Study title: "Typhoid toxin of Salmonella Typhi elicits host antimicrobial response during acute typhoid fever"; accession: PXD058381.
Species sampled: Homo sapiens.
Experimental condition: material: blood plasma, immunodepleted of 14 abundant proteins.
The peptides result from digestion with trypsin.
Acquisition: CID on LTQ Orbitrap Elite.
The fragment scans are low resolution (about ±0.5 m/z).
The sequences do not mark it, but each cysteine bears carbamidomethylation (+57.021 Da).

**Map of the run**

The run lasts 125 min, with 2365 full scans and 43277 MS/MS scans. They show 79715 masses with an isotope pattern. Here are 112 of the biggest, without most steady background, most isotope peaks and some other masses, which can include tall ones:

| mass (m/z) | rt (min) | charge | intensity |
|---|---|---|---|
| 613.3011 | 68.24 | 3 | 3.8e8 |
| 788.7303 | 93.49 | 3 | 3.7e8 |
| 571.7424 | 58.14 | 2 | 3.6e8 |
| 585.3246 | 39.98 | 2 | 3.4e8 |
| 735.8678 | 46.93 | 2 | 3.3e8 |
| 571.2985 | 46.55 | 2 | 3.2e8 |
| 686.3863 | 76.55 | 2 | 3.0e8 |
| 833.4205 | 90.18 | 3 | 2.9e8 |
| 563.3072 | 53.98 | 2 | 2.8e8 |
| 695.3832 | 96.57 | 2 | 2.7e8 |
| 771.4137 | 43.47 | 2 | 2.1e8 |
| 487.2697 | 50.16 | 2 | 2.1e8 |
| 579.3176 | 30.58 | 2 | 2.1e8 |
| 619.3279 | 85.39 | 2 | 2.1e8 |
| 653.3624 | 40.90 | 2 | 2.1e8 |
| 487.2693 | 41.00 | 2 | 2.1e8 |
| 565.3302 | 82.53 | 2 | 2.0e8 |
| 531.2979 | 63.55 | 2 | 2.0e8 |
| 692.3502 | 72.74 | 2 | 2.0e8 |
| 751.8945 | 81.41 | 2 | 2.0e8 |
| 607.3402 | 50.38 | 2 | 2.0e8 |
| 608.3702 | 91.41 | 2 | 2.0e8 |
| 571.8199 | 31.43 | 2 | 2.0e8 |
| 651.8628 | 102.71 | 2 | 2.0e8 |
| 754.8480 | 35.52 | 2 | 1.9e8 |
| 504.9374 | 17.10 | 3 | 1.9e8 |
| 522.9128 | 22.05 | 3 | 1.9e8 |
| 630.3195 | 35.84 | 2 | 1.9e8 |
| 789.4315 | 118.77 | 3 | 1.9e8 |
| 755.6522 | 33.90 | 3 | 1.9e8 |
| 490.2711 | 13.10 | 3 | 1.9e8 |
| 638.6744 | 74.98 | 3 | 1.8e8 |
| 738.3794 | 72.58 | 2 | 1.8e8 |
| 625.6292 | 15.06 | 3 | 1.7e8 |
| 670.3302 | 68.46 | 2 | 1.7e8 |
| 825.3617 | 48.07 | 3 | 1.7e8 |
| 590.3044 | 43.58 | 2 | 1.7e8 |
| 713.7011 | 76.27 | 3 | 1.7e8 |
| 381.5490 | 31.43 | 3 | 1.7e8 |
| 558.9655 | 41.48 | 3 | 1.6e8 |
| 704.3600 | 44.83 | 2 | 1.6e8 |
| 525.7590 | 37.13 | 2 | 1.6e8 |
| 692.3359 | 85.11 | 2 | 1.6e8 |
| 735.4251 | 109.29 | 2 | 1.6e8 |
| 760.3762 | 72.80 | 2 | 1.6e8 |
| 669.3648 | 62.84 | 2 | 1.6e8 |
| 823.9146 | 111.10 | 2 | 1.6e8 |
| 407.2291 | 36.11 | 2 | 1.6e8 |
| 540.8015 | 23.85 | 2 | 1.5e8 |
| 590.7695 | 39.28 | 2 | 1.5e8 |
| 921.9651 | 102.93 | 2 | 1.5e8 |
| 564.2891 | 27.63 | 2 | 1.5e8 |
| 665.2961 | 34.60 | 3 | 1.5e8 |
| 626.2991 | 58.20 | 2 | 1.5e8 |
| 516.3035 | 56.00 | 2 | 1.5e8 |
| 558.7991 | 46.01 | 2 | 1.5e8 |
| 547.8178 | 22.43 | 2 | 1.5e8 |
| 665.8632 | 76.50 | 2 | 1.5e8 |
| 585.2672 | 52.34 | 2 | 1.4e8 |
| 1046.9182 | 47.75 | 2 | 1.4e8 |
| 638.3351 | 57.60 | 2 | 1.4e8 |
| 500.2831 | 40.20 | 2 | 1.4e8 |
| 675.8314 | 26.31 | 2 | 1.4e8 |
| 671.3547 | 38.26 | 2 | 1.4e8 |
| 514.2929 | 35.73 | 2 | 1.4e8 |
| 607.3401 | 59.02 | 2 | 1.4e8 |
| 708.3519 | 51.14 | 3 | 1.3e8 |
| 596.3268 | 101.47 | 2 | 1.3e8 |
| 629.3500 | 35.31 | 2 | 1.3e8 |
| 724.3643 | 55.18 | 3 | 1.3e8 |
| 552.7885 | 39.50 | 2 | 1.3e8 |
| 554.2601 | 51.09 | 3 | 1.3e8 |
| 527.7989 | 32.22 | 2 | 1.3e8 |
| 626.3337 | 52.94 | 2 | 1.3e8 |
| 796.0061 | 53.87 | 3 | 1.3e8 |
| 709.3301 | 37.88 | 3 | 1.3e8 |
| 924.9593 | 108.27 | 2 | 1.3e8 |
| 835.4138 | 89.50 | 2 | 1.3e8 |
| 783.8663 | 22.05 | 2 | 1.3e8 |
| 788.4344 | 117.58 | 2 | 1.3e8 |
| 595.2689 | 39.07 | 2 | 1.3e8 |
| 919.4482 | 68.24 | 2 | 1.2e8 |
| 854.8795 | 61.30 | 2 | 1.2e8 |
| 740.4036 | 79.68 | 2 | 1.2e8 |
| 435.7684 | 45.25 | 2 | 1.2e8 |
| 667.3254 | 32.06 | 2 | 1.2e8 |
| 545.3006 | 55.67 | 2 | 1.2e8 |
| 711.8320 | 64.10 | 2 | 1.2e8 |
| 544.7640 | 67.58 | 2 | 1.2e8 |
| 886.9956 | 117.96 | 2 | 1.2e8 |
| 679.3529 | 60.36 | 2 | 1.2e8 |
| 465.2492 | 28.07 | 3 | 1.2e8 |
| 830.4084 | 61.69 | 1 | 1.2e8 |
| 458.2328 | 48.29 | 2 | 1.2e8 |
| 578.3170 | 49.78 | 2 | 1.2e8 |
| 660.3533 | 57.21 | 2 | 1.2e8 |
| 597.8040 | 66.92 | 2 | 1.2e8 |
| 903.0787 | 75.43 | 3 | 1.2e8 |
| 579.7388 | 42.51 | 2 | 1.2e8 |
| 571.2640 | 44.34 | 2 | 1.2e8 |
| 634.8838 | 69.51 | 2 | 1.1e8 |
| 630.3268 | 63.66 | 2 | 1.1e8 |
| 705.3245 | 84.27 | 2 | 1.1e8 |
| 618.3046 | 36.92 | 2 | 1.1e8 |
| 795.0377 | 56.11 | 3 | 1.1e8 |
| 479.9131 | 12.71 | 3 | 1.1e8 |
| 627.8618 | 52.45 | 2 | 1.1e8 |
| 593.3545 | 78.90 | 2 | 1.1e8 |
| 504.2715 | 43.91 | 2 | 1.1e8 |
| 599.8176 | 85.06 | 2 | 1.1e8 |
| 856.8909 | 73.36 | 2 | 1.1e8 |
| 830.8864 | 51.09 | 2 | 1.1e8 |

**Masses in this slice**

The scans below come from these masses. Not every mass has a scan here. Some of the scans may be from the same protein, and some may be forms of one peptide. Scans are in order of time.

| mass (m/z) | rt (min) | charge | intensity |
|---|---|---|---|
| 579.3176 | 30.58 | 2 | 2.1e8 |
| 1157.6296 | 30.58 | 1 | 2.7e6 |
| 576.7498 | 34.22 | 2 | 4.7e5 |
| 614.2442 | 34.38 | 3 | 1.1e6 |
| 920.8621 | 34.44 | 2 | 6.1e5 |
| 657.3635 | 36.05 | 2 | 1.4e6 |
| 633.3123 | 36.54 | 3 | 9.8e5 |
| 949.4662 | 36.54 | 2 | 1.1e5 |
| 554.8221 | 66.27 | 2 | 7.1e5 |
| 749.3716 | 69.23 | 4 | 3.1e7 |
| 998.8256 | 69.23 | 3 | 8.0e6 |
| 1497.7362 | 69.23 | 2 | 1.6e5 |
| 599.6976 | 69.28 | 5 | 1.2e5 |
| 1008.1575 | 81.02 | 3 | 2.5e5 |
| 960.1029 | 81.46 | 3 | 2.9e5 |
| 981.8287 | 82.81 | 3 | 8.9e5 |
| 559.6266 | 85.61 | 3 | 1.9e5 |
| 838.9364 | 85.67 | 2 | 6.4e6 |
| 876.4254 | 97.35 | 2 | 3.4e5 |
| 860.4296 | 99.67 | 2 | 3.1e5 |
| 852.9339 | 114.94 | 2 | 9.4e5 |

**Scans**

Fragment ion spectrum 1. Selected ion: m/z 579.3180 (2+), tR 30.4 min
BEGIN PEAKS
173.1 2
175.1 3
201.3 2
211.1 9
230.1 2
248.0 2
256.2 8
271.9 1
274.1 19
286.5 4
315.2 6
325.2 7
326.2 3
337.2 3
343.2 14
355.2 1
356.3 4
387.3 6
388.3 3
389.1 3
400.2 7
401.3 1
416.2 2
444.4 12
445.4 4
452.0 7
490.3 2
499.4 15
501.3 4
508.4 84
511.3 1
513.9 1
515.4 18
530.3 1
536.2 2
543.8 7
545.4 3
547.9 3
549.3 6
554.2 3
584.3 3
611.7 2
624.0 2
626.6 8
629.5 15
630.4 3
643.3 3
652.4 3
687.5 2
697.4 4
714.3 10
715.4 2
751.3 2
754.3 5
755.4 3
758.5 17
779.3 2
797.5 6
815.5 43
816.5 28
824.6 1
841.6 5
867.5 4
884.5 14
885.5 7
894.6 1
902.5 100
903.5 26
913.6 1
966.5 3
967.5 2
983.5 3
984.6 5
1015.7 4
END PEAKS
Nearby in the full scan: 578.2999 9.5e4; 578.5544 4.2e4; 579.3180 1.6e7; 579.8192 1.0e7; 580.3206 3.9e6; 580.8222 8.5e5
Peak annotations: 175.1 y1 +R, 274.1 y2 +V, 387.3 y3 +L, 444.4 y4 +G, 515.4 y5 +A, 629.5 y6 +N, 758.5 y7 +E, 815.5 y8 +G, 902.5 y9 +S, 1015.7 y10 +I, 508.4 y10(2+), 543.8 y11(2+) +A, 256.2 b3 +AAI, 343.2 b4 +S, 400.2 b5 +G, 643.3 b7 +EN, 714.3 b8 +A, 884.5 b10 +GL, 983.5 b11 +V, 797.5 y8-H2O, 499.4 y10-H2O(2+), 325.2 b4-H2O, 511.3 b6-H2O, 697.4 b8-NH3, 754.3 b9-NH3, 867.5 b10-NH3, 966.5 b11-NH3, 401.3 b5 M+1, 445.4 y4 M+1, 630.4 y6 M+1, 715.4 b8 M+1, 816.5 y8 M+1, 903.5 y9 M+1, 967.5 b11-NH3 M+1
Best candidate: AAISGENAGLVR
Confidence in the match: 99%
Protein: Inter-alpha-trypsin inhibitor heavy chain H1 (ITIH1, P19827)

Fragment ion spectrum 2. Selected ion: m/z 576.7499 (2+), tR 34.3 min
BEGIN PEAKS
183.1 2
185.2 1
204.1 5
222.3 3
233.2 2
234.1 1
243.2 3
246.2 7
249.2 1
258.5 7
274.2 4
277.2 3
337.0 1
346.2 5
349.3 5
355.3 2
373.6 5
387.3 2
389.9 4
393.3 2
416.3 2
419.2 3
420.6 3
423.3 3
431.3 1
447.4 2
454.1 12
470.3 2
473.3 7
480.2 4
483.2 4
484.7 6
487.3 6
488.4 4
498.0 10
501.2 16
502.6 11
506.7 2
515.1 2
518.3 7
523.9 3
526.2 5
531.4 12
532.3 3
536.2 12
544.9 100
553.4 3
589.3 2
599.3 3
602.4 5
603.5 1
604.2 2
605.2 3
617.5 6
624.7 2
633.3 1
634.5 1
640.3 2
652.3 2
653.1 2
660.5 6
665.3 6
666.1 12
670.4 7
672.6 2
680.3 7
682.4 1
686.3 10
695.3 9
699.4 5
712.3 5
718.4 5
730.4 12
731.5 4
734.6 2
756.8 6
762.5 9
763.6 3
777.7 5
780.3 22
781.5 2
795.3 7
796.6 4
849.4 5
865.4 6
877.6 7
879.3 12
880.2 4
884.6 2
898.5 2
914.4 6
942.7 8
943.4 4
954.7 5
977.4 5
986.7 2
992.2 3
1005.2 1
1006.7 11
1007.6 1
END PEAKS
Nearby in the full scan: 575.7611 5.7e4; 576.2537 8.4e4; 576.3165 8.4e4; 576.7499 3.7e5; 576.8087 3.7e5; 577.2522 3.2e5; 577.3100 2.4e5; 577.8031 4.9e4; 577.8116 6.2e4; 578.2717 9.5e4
Peak annotations: 536.2 y4, 665.3 y5 +E, 780.3 y6 +D, 879.3 y7 +V, 274.2 b2 +CL, 518.3 y4-H2O, 355.3 b3-H2O, 599.3 b5-H2O, 246.2 a2, 880.2 y7 M+1
Best candidate: CLVDEEEMK
Confidence in the match: 99%
Protein: Inter-alpha-trypsin inhibitor heavy chain H1 (ITIH1, P19827)

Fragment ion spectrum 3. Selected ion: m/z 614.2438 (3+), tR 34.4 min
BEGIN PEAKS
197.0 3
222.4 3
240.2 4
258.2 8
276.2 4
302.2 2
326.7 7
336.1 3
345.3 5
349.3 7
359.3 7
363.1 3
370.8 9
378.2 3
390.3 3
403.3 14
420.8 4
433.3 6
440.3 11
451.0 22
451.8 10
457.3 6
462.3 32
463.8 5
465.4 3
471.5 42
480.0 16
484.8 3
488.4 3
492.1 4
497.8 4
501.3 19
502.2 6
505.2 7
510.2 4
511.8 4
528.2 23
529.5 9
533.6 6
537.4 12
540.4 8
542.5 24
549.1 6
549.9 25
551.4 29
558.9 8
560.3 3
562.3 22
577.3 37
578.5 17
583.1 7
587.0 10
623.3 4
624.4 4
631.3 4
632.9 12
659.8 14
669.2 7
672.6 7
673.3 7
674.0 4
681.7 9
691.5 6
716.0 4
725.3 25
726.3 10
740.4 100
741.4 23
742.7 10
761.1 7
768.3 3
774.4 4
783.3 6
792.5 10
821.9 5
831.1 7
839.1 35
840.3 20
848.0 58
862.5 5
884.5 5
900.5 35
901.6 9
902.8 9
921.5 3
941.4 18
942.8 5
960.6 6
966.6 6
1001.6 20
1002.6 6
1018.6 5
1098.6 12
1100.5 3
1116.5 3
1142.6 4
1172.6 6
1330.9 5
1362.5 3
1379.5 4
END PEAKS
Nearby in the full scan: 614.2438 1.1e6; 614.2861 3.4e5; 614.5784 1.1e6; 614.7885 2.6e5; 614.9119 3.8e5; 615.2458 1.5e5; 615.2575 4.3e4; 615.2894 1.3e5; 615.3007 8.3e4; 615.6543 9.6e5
Peak annotations: 276.2 y2 +EK, 462.3 y3 +W, 577.3 y4 +D, 740.4 y5 +Y, 370.8 y5(2+), 900.5 y6 +C, 451.0 y6(2+), 1001.6 y7 +T, 501.3 y7(2+), 1116.5 y8 +D, 558.9 y8(2+), 792.5 y12(2+), 258.2 b2 +KE, 345.3 b3 +S, 505.2 b4 +C, 562.3 b5 +G, 725.3 b6 +Y, 420.8 b7(2+) +D, 941.4 b8 +T, 471.5 b8(2+), 551.4 b9(2+) +C, 632.9 b10(2+) +Y, 1379.5 b11 +D, 848.0 b13(2+) +WE, 560.3 y4-NH3, 549.9 y8-H2O(2+), 659.8 y10-H2O(2+), 240.2 b2-H2O, 542.5 b9-H2O(2+), 839.1 b13-H2O(2+), 578.5 y4 M+1, 726.3 b6 M+1, 741.4 y5 M+1, 901.6 y6 M+1, 1002.6 y7 M+1
Best candidate: KESCGYDTCYDWEK
Confidence in the match: 99%
Protein: Complement component C6 (C6, P13671)

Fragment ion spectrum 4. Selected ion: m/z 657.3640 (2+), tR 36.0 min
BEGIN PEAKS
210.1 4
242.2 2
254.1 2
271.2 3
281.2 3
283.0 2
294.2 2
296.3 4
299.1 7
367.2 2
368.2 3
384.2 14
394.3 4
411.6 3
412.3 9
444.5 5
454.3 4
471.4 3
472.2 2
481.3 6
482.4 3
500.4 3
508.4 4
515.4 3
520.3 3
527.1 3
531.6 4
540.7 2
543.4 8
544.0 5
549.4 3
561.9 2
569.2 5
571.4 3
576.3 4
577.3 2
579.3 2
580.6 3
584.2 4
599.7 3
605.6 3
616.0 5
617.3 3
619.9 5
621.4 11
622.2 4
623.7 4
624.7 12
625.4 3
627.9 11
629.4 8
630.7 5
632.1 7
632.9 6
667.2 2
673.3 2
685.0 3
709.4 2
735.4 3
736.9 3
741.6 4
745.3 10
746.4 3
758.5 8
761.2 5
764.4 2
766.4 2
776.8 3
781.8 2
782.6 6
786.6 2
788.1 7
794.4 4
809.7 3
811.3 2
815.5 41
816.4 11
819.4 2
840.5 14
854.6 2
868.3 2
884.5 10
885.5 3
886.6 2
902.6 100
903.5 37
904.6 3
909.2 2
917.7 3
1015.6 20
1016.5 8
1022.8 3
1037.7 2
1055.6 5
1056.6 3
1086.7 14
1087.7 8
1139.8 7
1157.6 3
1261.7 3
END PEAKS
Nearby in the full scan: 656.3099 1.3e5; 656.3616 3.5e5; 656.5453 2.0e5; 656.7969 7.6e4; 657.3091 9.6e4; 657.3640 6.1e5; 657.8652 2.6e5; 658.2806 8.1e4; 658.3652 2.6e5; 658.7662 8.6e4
Compared with scan 1, this peptide measures about 156.09 Da heavier. The peaks in common include that scan's y4, y5, y6, y7, y8, y9 and y10. Shifted by that mass: that scan's b3 to 412.3 (b4 here).
Peak annotations: 444.5 y4, 515.4 y5 +A, 629.4 y6 +N, 758.5 y7 +E, 815.5 y8 +G, 902.6 y9 +S, 1015.6 y10 +I, 1086.7 y11 +A, 1157.6 y12 +A, 412.3 b4, 884.5 y9-H2O, 210.1 b2-H2O, 281.2 b3-H2O, 394.3 b4-H2O, 481.3 b5-H2O, 271.2 a3, 384.2 a4, 471.4 a5, 816.4 y8 M+1, 903.5 y9 M+1, 1016.5 y10 M+1, 1087.7 y11 M+1
Best candidate: [Formyl]-KAAISGENAGLVR
Confidence in the match: 80%
Close rivals: K[Formyl]AAISGENAGLVR 10%
The doubt is over which residue is modified.
Protein: Inter-alpha-trypsin inhibitor heavy chain H1 (ITIH1, P19827)

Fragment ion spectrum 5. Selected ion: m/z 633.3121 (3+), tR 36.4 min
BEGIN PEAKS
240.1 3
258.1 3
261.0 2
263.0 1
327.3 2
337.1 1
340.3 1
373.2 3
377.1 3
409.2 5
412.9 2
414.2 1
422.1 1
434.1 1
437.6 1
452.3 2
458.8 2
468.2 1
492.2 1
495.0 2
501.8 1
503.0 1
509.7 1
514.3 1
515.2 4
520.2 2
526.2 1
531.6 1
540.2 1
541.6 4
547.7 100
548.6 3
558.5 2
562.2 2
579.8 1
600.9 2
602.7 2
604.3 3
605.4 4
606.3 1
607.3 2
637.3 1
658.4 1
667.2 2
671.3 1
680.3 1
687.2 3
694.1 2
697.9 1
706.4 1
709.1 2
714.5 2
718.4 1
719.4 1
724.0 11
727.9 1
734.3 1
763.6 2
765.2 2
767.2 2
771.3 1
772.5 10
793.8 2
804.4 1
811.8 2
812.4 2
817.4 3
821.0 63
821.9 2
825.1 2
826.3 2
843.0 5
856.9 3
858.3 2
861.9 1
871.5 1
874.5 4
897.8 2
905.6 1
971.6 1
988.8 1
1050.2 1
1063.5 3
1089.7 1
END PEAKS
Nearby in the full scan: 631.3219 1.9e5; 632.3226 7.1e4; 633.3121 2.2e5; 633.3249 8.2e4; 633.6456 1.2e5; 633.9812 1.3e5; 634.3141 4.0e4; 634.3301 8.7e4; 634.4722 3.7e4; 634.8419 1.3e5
Peak annotations: 607.3 y5, 817.4 y7 +PL, 409.2 y7(2+), 874.5 y8 +G, 724.0 y13(2+), 772.5 y14(2+) +P, 821.0 y15(2+) +P, 547.7 y15(3+), 258.1 b2 +EQ, 240.1 b2-H2O, 1063.5 b10-H2O
Best candidate: EQPPSLTRN[Deamidated]GPLSCGQR
Confidence in the match: 90%
Protein: Coagulation factor XII (F12, P00748)

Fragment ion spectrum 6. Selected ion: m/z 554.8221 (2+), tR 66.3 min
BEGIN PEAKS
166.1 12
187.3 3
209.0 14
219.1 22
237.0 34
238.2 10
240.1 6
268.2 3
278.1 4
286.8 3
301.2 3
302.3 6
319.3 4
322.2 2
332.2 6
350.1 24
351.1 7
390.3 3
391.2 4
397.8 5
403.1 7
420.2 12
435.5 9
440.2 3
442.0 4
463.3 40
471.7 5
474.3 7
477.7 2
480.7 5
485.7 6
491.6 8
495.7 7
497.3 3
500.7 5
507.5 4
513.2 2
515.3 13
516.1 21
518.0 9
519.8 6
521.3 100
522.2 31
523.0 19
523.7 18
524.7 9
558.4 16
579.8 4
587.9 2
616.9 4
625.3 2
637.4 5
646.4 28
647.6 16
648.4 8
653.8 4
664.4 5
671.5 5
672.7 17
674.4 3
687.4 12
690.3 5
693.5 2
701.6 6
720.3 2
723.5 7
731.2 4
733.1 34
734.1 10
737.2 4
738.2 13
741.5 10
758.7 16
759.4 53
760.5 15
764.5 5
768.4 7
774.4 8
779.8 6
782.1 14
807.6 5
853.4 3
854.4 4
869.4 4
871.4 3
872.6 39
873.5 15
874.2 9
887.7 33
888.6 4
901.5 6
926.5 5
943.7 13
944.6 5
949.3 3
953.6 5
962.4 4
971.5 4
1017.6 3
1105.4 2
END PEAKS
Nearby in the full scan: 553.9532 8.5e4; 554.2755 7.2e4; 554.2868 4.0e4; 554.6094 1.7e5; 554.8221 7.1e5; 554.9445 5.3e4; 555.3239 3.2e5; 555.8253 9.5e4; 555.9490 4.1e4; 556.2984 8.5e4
Peak annotations: 319.3 y3 +DGK, 420.2 y4 +T, 646.4 y6 +LL, 759.4 y7 +I, 872.6 y8 +I, 943.7 y9 +A, 166.1 b1 +[Formyl]-H, 237.0 b2 +A, 350.1 b3 +I, 463.3 b4 +I, 301.2 y3-H2O, 515.3 y5-H2O, 741.5 y7-H2O, 219.1 b2-H2O, 332.2 b3-H2O, 558.4 b5-H2O, 671.5 b6-H2O, 209.0 a2, 322.2 a3, 351.1 b3 M+1, 760.5 y7 M+1, 873.5 y8 M+1
Best candidate: [Formyl]-HAIILLTDGK
Confidence in the match: 90%
Protein: Complement C2 (C2, P06681)

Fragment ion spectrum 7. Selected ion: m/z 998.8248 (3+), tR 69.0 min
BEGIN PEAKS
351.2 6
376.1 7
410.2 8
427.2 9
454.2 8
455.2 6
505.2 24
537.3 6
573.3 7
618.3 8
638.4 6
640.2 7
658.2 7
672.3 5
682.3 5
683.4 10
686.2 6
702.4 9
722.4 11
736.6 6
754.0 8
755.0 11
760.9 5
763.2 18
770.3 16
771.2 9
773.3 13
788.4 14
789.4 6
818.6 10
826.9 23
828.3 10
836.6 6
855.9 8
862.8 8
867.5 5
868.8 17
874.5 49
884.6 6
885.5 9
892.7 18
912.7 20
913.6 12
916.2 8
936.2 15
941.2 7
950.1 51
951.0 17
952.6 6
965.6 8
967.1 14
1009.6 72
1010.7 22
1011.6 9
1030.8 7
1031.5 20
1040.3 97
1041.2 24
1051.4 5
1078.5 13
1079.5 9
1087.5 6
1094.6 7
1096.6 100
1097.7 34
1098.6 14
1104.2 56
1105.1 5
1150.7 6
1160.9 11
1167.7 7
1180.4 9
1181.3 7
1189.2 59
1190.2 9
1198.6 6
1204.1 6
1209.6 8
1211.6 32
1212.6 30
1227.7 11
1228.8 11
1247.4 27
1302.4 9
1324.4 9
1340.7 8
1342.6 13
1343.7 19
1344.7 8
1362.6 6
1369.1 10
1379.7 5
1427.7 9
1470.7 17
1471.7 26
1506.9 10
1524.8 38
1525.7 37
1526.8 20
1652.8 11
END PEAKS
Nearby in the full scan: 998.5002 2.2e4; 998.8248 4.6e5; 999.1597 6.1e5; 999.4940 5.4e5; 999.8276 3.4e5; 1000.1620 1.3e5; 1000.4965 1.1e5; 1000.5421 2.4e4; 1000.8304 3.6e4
Peak annotations: 573.3 y5, 702.4 y6 +E, 1009.6 y9 +PPL, 1096.6 y10 +S, 1211.6 y11 +D, 1340.7 y12 +E, 1427.7 y13 +S, 1524.8 y14 +P, 763.2 y14(2+), 1652.8 y15 +K, 826.9 y15(2+), 884.6 y16(2+) +D, 1040.3 y19(2+) +PTI, 1104.2 y20(2+) +K, 1160.9 y21(2+) +L, 1189.2 y22(2+) +G, 874.5 y24(3+) +QD, 936.2 y26(3+) +AD, 618.3 b6, 788.4 b8 +GL, 1227.7 b12, 1342.6 b13 +D, 1470.7 b14 +K, 828.3 b16(2+) +PS, 892.7 b17(2+) +E, 950.1 b18(2+) +D, 1078.5 y10-H2O, 754.0 y14-H2O(2+), 658.2 b7-NH3, 770.3 b8-H2O, 1209.6 b12-H2O, 912.7 y8 or y25(3+), 771.2 b8-H2O M+1, 789.4 b8 M+1, 1010.7 y9 M+1, 1079.5 y10-H2O M+1, 1097.7 y10 M+1, 1212.6 y11 M+1, 1525.7 y14 M+1
Best candidate: GMADQDGLKPTIDKPSEDSPPLEMLGPR
Confidence in the match: 99%
Protein: Inter-alpha-trypsin inhibitor heavy chain H1 (ITIH1, P19827)

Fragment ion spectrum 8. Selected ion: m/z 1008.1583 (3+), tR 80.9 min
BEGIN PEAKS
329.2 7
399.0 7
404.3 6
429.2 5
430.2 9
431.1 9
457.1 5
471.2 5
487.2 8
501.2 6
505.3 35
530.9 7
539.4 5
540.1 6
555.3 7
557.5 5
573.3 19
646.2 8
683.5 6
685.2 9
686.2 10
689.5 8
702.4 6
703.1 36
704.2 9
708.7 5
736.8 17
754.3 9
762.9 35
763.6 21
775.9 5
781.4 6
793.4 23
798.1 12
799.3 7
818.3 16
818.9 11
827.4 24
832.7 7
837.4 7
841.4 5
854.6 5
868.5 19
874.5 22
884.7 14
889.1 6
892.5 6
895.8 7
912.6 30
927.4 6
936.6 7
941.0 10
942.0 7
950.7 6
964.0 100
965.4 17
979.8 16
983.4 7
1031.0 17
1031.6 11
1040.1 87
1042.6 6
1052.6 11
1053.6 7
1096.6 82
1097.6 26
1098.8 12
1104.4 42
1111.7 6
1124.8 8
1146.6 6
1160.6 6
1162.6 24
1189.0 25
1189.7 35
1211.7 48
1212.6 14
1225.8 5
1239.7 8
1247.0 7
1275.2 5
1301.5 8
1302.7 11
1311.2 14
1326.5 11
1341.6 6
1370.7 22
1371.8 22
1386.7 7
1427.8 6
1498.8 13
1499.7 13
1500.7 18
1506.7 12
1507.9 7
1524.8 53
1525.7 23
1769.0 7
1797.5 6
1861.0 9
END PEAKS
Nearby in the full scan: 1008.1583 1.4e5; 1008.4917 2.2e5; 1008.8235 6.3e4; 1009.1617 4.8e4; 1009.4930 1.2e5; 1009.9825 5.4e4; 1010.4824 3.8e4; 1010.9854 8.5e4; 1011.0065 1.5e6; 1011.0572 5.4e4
Against scan 7, this peptide measures about 28.00 Da heavier. The peaks in common include scan 7's y13, y14, y14(2+), y15(2+), y16(2+), y19(2+), y21(2+) and y24(3+). Moved by the same mass, divided by the ion's charge: that scan's b6 to 646.2, b13 to 1370.7, b14 to 1498.8, b18(2+) to 964.0.
Peak annotations: 329.2 y3 +GPR, 573.3 y5 +ML, 702.4 y6 +E, 912.6 y8 +PL, 505.3 y9(2+) +P, 1096.6 y10 +S, 1211.7 y11 +D, 1427.8 y13 +SE, 1524.8 y14 +P, 762.9 y14(2+), 827.4 y15(2+) +K, 884.7 y16(2+) +D, 941.0 y17(2+) +I, 1040.1 y19(2+) +PT, 1160.6 y21(2+) +LK, 793.4 y22(3+) +G, 1247.0 y23(2+) +D, 874.5 y24(3+) +Q, 979.8 y27(3+) +MAD, 646.2 b6, 1370.7 b13, 1498.8 b14 +K, 964.0 b18(2+), 1225.8 b23(2+), 927.4 b9-NH3, 686.2 b7-NH3 or b13(2+), 736.8 y20(3+) or b21(3+), 1104.4 y20(2+) or b21(2+), 1097.6 y10 M+1, 1212.6 y11 M+1, 1371.8 b13 M+1, 1499.7 b14 M+1, 1525.7 y14 M+1
Best candidate: [Formyl]-GMADQDGLKPTIDKPSEDSPPLEMLGPR
Confidence in the match: 80%
Protein: Inter-alpha-trypsin inhibitor heavy chain H1 (ITIH1, P19827), if the peptide is right

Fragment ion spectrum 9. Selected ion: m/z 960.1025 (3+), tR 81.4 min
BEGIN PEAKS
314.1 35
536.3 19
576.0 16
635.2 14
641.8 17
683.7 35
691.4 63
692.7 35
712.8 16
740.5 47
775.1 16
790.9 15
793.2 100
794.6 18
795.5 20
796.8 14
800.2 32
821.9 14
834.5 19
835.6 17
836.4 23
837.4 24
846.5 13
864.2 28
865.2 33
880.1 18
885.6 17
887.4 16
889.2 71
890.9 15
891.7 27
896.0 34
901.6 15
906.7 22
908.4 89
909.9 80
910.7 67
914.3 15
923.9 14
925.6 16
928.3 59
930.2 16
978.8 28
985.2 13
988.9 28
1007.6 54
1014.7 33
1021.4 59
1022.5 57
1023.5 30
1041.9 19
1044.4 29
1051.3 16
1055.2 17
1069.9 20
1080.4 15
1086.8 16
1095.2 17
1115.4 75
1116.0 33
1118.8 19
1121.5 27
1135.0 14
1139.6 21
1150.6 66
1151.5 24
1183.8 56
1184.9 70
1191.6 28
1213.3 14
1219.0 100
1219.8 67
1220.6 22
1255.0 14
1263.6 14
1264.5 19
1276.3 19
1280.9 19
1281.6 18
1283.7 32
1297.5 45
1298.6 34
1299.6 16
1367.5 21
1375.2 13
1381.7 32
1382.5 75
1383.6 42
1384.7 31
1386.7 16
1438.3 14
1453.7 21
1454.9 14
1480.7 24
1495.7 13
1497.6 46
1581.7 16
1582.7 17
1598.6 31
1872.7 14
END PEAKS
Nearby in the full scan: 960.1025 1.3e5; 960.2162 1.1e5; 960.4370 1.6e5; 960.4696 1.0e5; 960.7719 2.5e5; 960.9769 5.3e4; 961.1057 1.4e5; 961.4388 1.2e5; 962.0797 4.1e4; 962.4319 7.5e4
Peak annotations: 793.2 y6, 908.4 y7 +D, 1007.6 y8 +V, 1381.7 y11 +TCL, 691.4 y11(2+), 1581.7 y13 +SI, 865.2 y14(2+) +F, 1086.8 y18(2+), 1115.4 y19(2+) +G, 1183.8 y20(2+) +H, 1219.0 y21(2+) +A, 889.2 y23(3+) +VQ, 314.1 b3 +[Formyl]-ADV, 836.4 b8, 1021.4 b10 +GQ, 1150.6 b11 +E, 576.0 b11(2+), 1297.5 b12 +F, 692.7 b13(2+) +S, 1497.6 b14 +I, 1598.6 b15 +T, 800.2 b15(2+), 880.1 b16(2+) +C, 1263.6 y10-NH3, 740.5 b14-H2O(2+), 1151.5 b11 M+1, 1298.6 b12 M+1, 1582.7 y13 M+1
Best candidate: [Formyl]-ADVQAHGEGQEFSITCLVDEEEMKK
Confidence in the match: 70%
Protein: Inter-alpha-trypsin inhibitor heavy chain H1 (ITIH1, P19827), if the peptide is right

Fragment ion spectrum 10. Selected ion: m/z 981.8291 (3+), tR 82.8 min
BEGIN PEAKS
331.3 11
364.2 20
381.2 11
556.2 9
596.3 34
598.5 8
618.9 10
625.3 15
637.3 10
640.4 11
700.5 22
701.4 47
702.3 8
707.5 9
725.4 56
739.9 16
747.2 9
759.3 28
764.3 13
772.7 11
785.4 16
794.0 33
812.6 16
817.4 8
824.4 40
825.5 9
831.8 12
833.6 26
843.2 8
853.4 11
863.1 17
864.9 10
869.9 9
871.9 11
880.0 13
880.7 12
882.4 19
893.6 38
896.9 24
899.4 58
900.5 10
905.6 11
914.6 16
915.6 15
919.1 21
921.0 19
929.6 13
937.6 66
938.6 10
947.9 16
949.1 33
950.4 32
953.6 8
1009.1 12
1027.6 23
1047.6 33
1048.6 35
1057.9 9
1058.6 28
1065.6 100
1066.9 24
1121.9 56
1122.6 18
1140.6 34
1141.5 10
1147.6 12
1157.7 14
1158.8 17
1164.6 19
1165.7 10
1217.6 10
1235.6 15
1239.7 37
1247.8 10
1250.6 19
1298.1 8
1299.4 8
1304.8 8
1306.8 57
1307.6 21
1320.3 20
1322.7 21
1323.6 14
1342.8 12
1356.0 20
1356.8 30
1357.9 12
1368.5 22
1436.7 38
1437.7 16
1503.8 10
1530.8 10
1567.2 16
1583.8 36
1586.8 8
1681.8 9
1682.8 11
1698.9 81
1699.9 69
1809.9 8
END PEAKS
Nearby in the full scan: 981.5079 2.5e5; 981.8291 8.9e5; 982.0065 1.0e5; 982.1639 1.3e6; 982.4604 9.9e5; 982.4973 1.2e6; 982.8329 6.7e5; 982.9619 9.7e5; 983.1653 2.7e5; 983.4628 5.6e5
Peak annotations: 331.3 y3 +PSK, 701.4 y6 +PCI, 1047.6 y9 +AFQ, 1356.8 y12 +PLV, 893.6 y16(2+), 1322.7 y24(2+), 882.4 y24(3+), 640.4 b6, 1158.8 b11, 759.3 b14(2+) +PCT, 843.2 b16(2+) +AP, 899.4 b17(2+) +L, 949.1 b18(2+) +V, 1121.9 b21(2+) +AFQ, 1250.6 b23(2+) +PC, 1356.0 b25(2+) +IP, 812.6 y7-NH3, 1140.6 b11-H2O, 702.3 y6 M+1, 1141.5 b11-H2O M+1, 1357.9 y12 M+1
Best candidate: SVLRPSQFGGQ[Deamidated]PCTAPLVAFQPCIPSK
Confidence in the match: 45%
Close rivals: SVLRPSQFGGQPCTAPLVAFQ[Deamidated]PCIPSK 25%; SVLRPSQ[Deamidated]FGGQPCTAPLVAFQPCIPSK 5%
The doubt is over which residue is modified.
Protein: Complement component C6 (C6, P13671), if the peptide is right

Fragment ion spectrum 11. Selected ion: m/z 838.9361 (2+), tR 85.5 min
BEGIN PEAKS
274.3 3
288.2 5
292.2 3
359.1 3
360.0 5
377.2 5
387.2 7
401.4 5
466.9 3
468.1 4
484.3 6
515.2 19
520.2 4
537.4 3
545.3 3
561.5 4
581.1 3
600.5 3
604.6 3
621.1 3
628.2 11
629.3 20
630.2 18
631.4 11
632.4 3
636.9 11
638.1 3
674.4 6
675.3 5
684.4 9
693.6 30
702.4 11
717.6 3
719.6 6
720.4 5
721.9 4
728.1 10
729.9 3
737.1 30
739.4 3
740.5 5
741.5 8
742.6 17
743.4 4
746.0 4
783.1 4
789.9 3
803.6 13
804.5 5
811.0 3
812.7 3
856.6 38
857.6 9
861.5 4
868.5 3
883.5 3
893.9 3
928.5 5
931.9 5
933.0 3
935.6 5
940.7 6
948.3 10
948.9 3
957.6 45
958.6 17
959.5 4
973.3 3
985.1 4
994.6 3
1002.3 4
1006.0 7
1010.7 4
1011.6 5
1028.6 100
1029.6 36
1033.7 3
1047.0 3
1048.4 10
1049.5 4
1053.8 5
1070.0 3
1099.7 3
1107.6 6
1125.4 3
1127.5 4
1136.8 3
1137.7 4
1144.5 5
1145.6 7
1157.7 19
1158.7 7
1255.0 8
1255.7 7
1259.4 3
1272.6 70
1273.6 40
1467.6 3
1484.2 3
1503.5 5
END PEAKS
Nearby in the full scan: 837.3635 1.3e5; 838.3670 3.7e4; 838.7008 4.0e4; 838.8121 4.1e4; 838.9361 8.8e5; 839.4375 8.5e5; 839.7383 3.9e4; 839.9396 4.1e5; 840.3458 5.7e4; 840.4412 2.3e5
Peak annotations: 288.2 y2 +LR, 401.4 y3 +L, 629.3 y6 +NGG, 742.6 y7 +L, 856.6 y8 +N, 957.6 y9 +T, 1028.6 y10 +A, 1157.7 y11 +E, 1272.6 y12 +D, 636.9 y12(2+), 693.6 y13(2+) +L, 737.1 y14(2+) +S, 292.2 b3 +GFS, 520.2 b5 +LD, 720.4 b7 +EA, 935.6 b9 +TN, 1048.4 b10 +L, 1010.7 y10-H2O, 1011.6 y10-NH3, 1255.7 y12-NH3, 684.4 y13-H2O(2+), 728.1 y14-H2O(2+), 387.2 b4-H2O, 702.4 b7-H2O, 1144.5 b11-H2O, 1145.6 b11-NH3, 377.2 a4, 515.2 y5 or y10(2+), 743.4 y7 M+1, 857.6 y8 M+1, 958.6 y9 M+1, 1029.6 y10 M+1, 1049.5 b10 M+1, 1158.7 y11 M+1, 1273.6 y12 M+1
Best candidate: GFSLDEATNLNGGLLR
Confidence in the match: 99%
Protein: Inter-alpha-trypsin inhibitor heavy chain H1 (ITIH1, P19827)

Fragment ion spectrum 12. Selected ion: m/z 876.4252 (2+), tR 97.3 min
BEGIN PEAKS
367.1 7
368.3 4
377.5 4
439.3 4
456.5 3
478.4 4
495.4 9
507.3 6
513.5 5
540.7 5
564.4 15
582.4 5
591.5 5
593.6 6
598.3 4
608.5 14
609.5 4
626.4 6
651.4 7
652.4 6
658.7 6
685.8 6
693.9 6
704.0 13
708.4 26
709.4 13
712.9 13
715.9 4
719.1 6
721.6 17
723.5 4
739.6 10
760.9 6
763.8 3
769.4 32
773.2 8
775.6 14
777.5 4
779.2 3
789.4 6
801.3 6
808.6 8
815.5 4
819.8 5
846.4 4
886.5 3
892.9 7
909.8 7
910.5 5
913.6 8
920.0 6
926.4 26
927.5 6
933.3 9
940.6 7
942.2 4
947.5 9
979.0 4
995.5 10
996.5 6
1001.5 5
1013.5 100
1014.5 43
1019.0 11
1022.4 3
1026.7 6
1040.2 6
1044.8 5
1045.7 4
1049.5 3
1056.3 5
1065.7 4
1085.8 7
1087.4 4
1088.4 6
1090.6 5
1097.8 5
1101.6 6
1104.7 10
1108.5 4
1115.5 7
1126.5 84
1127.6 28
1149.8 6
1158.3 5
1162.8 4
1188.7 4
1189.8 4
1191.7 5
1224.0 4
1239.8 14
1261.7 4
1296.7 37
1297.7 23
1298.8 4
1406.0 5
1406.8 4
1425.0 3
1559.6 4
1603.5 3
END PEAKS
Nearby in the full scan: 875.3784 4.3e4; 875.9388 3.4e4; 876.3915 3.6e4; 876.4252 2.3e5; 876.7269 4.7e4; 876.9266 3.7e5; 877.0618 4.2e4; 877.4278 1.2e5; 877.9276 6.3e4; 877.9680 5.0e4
Peak annotations: 507.3 y4, 564.4 y5 +G, 651.4 y6 +S, 708.4 y7 +G, 926.4 y8 +W[Dioxidation], 1013.5 y9 +S, 1126.5 y10 +I, 1239.8 y11 +I, 1296.7 y12 +G, 712.9 y13(2+) +Q, 769.4 y14(2+) +L, 456.5 b4, 513.5 b5 +G, 626.4 b6 +I, 739.6 b7 +I, 1044.8 b9 +SW[Dioxidation], 1188.7 b11 +GS, 995.5 y9-H2O, 1108.5 y10-H2O, 704.0 y13-H2O(2+), 439.3 b4-NH3, 495.4 b5-H2O, 608.5 b6-H2O, 721.6 b7-H2O, 808.6 b8-H2O, 1026.7 b9-H2O, 709.4 y7 M+1, 927.5 y8 M+1, 1014.5 y9 M+1, 1045.7 b9 M+1, 1127.6 y10 M+1, 1297.7 y12 M+1
Best candidate: LTLQGIISW[Dioxidation]GSGCGDR
Confidence in the match: 90%
Protein: Coagulation factor XII (F12, P00748)

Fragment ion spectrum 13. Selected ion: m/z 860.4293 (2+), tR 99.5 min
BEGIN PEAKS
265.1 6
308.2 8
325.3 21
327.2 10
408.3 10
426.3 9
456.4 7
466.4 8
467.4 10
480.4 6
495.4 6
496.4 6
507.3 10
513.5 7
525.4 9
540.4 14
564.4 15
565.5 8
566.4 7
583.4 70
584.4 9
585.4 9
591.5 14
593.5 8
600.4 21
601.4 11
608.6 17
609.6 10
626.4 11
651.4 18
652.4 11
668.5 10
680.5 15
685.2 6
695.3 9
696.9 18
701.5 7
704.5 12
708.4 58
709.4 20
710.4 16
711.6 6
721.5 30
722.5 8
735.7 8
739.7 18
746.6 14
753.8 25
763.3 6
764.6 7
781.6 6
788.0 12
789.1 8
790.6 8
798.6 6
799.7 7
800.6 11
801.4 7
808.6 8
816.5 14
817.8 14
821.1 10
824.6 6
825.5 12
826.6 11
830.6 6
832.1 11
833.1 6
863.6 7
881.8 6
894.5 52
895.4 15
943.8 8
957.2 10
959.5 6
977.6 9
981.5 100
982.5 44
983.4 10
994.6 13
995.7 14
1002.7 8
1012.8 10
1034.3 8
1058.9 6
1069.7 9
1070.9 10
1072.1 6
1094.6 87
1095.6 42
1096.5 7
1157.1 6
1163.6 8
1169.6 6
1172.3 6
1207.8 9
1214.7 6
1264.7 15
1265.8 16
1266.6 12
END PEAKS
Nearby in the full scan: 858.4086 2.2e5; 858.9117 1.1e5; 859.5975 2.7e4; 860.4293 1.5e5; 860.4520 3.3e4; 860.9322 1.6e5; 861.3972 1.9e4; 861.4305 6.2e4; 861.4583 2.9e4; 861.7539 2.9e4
Against scan 12, this peptide measures about 31.99 Da lighter. Recurring here: scan 12's b4, b5, b6, b7, y4, y5, y6 and y7. Shifted by that mass: that scan's b9 to 1012.8, y8 to 894.5, y9 to 981.5, y10 to 1094.6, y11 to 1207.8.
Peak annotations: 507.3 y4, 564.4 y5 +G, 651.4 y6 +S, 708.4 y7 +G, 894.5 y8 +W, 981.5 y9 +S, 1094.6 y10 +I, 1207.8 y11 +I, 1264.7 y12 +G, 456.4 b4, 513.5 b5 +G, 626.4 b6 +I, 739.7 b7 +I, 1012.8 b9 +SW, 1069.7 b10 +G, 495.4 b5-H2O, 496.4 b5-NH3, 608.6 b6-H2O, 721.5 b7-H2O, 808.6 b8-H2O, 994.6 b9-H2O, 995.7 b9-NH3, 798.6 a8, 709.4 y7 M+1, 895.4 y8 M+1, 982.5 y9 M+1, 1095.6 y10 M+1
Best candidate: LTLQGIISWGSGCGDR
Confidence in the match: 99%
Protein: Coagulation factor XII (F12, P00748)

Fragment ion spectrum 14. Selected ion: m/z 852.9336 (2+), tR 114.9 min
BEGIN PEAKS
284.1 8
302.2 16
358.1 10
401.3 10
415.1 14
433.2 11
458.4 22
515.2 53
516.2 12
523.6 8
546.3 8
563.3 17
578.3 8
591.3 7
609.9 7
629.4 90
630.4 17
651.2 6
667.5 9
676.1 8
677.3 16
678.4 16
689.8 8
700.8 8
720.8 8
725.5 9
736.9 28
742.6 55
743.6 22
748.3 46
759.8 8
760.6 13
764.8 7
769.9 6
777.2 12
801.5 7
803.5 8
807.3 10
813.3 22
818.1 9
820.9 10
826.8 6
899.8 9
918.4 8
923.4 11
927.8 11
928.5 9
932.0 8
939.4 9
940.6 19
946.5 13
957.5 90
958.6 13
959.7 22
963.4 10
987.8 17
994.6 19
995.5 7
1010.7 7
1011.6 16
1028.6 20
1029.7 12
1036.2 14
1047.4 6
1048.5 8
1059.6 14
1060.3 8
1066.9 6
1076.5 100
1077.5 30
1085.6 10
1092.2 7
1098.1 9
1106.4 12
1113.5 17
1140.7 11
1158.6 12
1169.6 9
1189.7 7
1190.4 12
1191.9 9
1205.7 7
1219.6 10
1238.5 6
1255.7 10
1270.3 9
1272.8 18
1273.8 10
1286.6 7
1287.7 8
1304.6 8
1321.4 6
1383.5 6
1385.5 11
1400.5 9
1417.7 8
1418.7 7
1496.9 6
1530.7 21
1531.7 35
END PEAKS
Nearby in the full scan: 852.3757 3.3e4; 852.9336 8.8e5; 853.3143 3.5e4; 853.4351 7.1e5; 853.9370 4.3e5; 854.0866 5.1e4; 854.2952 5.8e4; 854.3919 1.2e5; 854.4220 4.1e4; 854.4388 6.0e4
Against scan 11, this peptide measures about 27.99 Da heavier. The peaks in common include that scan's y3, y6, y7, y9, y10 and y12. Shifted by that mass: scan 11's b7 to 748.3, b9 to 963.4, b10 to 1076.5.
Peak annotations: 401.3 y3 +LLR, 458.4 y4 +G, 515.2 y5 +G, 629.4 y6 +N, 742.6 y7 +L, 957.5 y9 +TN, 1028.6 y10 +A, 1272.8 y12 +DE, 433.2 b4, 677.3 b6 +DE, 748.3 b7 +A, 963.4 b9 +TN, 1076.5 b10 +L, 1190.4 b11 +N, 1304.6 b13 +GG, 1417.7 b14 +L, 1530.7 b15 +L, 725.5 y7-NH3, 940.6 y9-NH3, 1010.7 y10-H2O, 1011.6 y10-NH3, 1255.7 y12-NH3, 801.5 y15-H2O(2+), 302.2 b3-H2O, 415.1 b4-H2O, 946.5 b9-NH3, 1059.6 b10-NH3, 1286.6 b13-H2O, 1287.7 b13-NH3, 516.2 y5 M+1, 630.4 y6 M+1, 743.6 y7 M+1, 958.6 y9 M+1, 1029.7 y10 M+1, 1077.5 b10 M+1, 1273.8 y12 M+1, 1418.7 b14 M+1
Best candidate: [Formyl]-GFSLDEATNLNGGLLR
Confidence in the match: 90%
Protein: Inter-alpha-trypsin inhibitor heavy chain H1 (ITIH1, P19827)

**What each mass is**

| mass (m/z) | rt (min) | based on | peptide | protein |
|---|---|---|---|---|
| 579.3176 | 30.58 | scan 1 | AAISGENAGLVR | ITIH1 |
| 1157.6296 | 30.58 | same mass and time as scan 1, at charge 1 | AAISGENAGLVR | ITIH1 |
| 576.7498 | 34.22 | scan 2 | CLVDEEEMK | ITIH1 |
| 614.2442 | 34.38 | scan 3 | KESCGYDTCYDWEK | C6 |
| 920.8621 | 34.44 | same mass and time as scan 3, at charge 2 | KESCGYDTCYDWEK | C6 |
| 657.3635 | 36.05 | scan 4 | [Formyl]-KAAISGENAGLVR (site uncertain) | ITIH1 |
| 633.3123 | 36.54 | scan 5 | EQPPSLTRN[Deamidated]GPLSCGQR | F12 |
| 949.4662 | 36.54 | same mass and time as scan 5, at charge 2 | EQPPSLTRN[Deamidated]GPLSCGQR | F12 |
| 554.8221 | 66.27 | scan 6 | [Formyl]-HAIILLTDGK | C2 |
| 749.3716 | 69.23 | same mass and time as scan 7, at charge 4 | GMADQDGLKPTIDKPSEDSPPLEMLGPR | ITIH1 |
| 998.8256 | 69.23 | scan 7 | GMADQDGLKPTIDKPSEDSPPLEMLGPR | ITIH1 |
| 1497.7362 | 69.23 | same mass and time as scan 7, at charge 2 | GMADQDGLKPTIDKPSEDSPPLEMLGPR | ITIH1 |
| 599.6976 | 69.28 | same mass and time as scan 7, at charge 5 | GMADQDGLKPTIDKPSEDSPPLEMLGPR | ITIH1 |
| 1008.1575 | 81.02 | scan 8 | [Formyl]-GMADQDGLKPTIDKPSEDSPPLEMLGPR (uncertain) | ITIH1, if the peptide is right |
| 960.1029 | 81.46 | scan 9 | [Formyl]-ADVQAHGEGQEFSITCLVDEEEMKK (uncertain) | ITIH1, if the peptide is right |
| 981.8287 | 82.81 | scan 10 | SVLRPSQFGGQ[Deamidated]PCTAPLVAFQPCIPSK (only a guess) | C6, if the peptide is right |
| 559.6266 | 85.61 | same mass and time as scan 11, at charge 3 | GFSLDEATNLNGGLLR | ITIH1 |
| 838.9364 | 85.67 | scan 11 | GFSLDEATNLNGGLLR | ITIH1 |
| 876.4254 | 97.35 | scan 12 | LTLQGIISW[Dioxidation]GSGCGDR | F12 |
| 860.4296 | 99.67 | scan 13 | LTLQGIISWGSGCGDR | F12 |
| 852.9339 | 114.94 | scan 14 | [Formyl]-GFSLDEATNLNGGLLR | ITIH1 |

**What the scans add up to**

- Scans 1, 2, 4, 7, 11 and 14: 5 peptides of Inter-alpha-trypsin inhibitor heavy chain H1 (ITIH1, P19827). These scans cover residues 125-137, 361-376, 540-548 and 613-640 of its 911 residues. Scans 8 and 9 may belong here too.
- Scans 5, 12 and 13: 2 peptides of Coagulation factor XII (F12, P00748). These scans cover residues 346-362 and 578-593 of its 615 residues.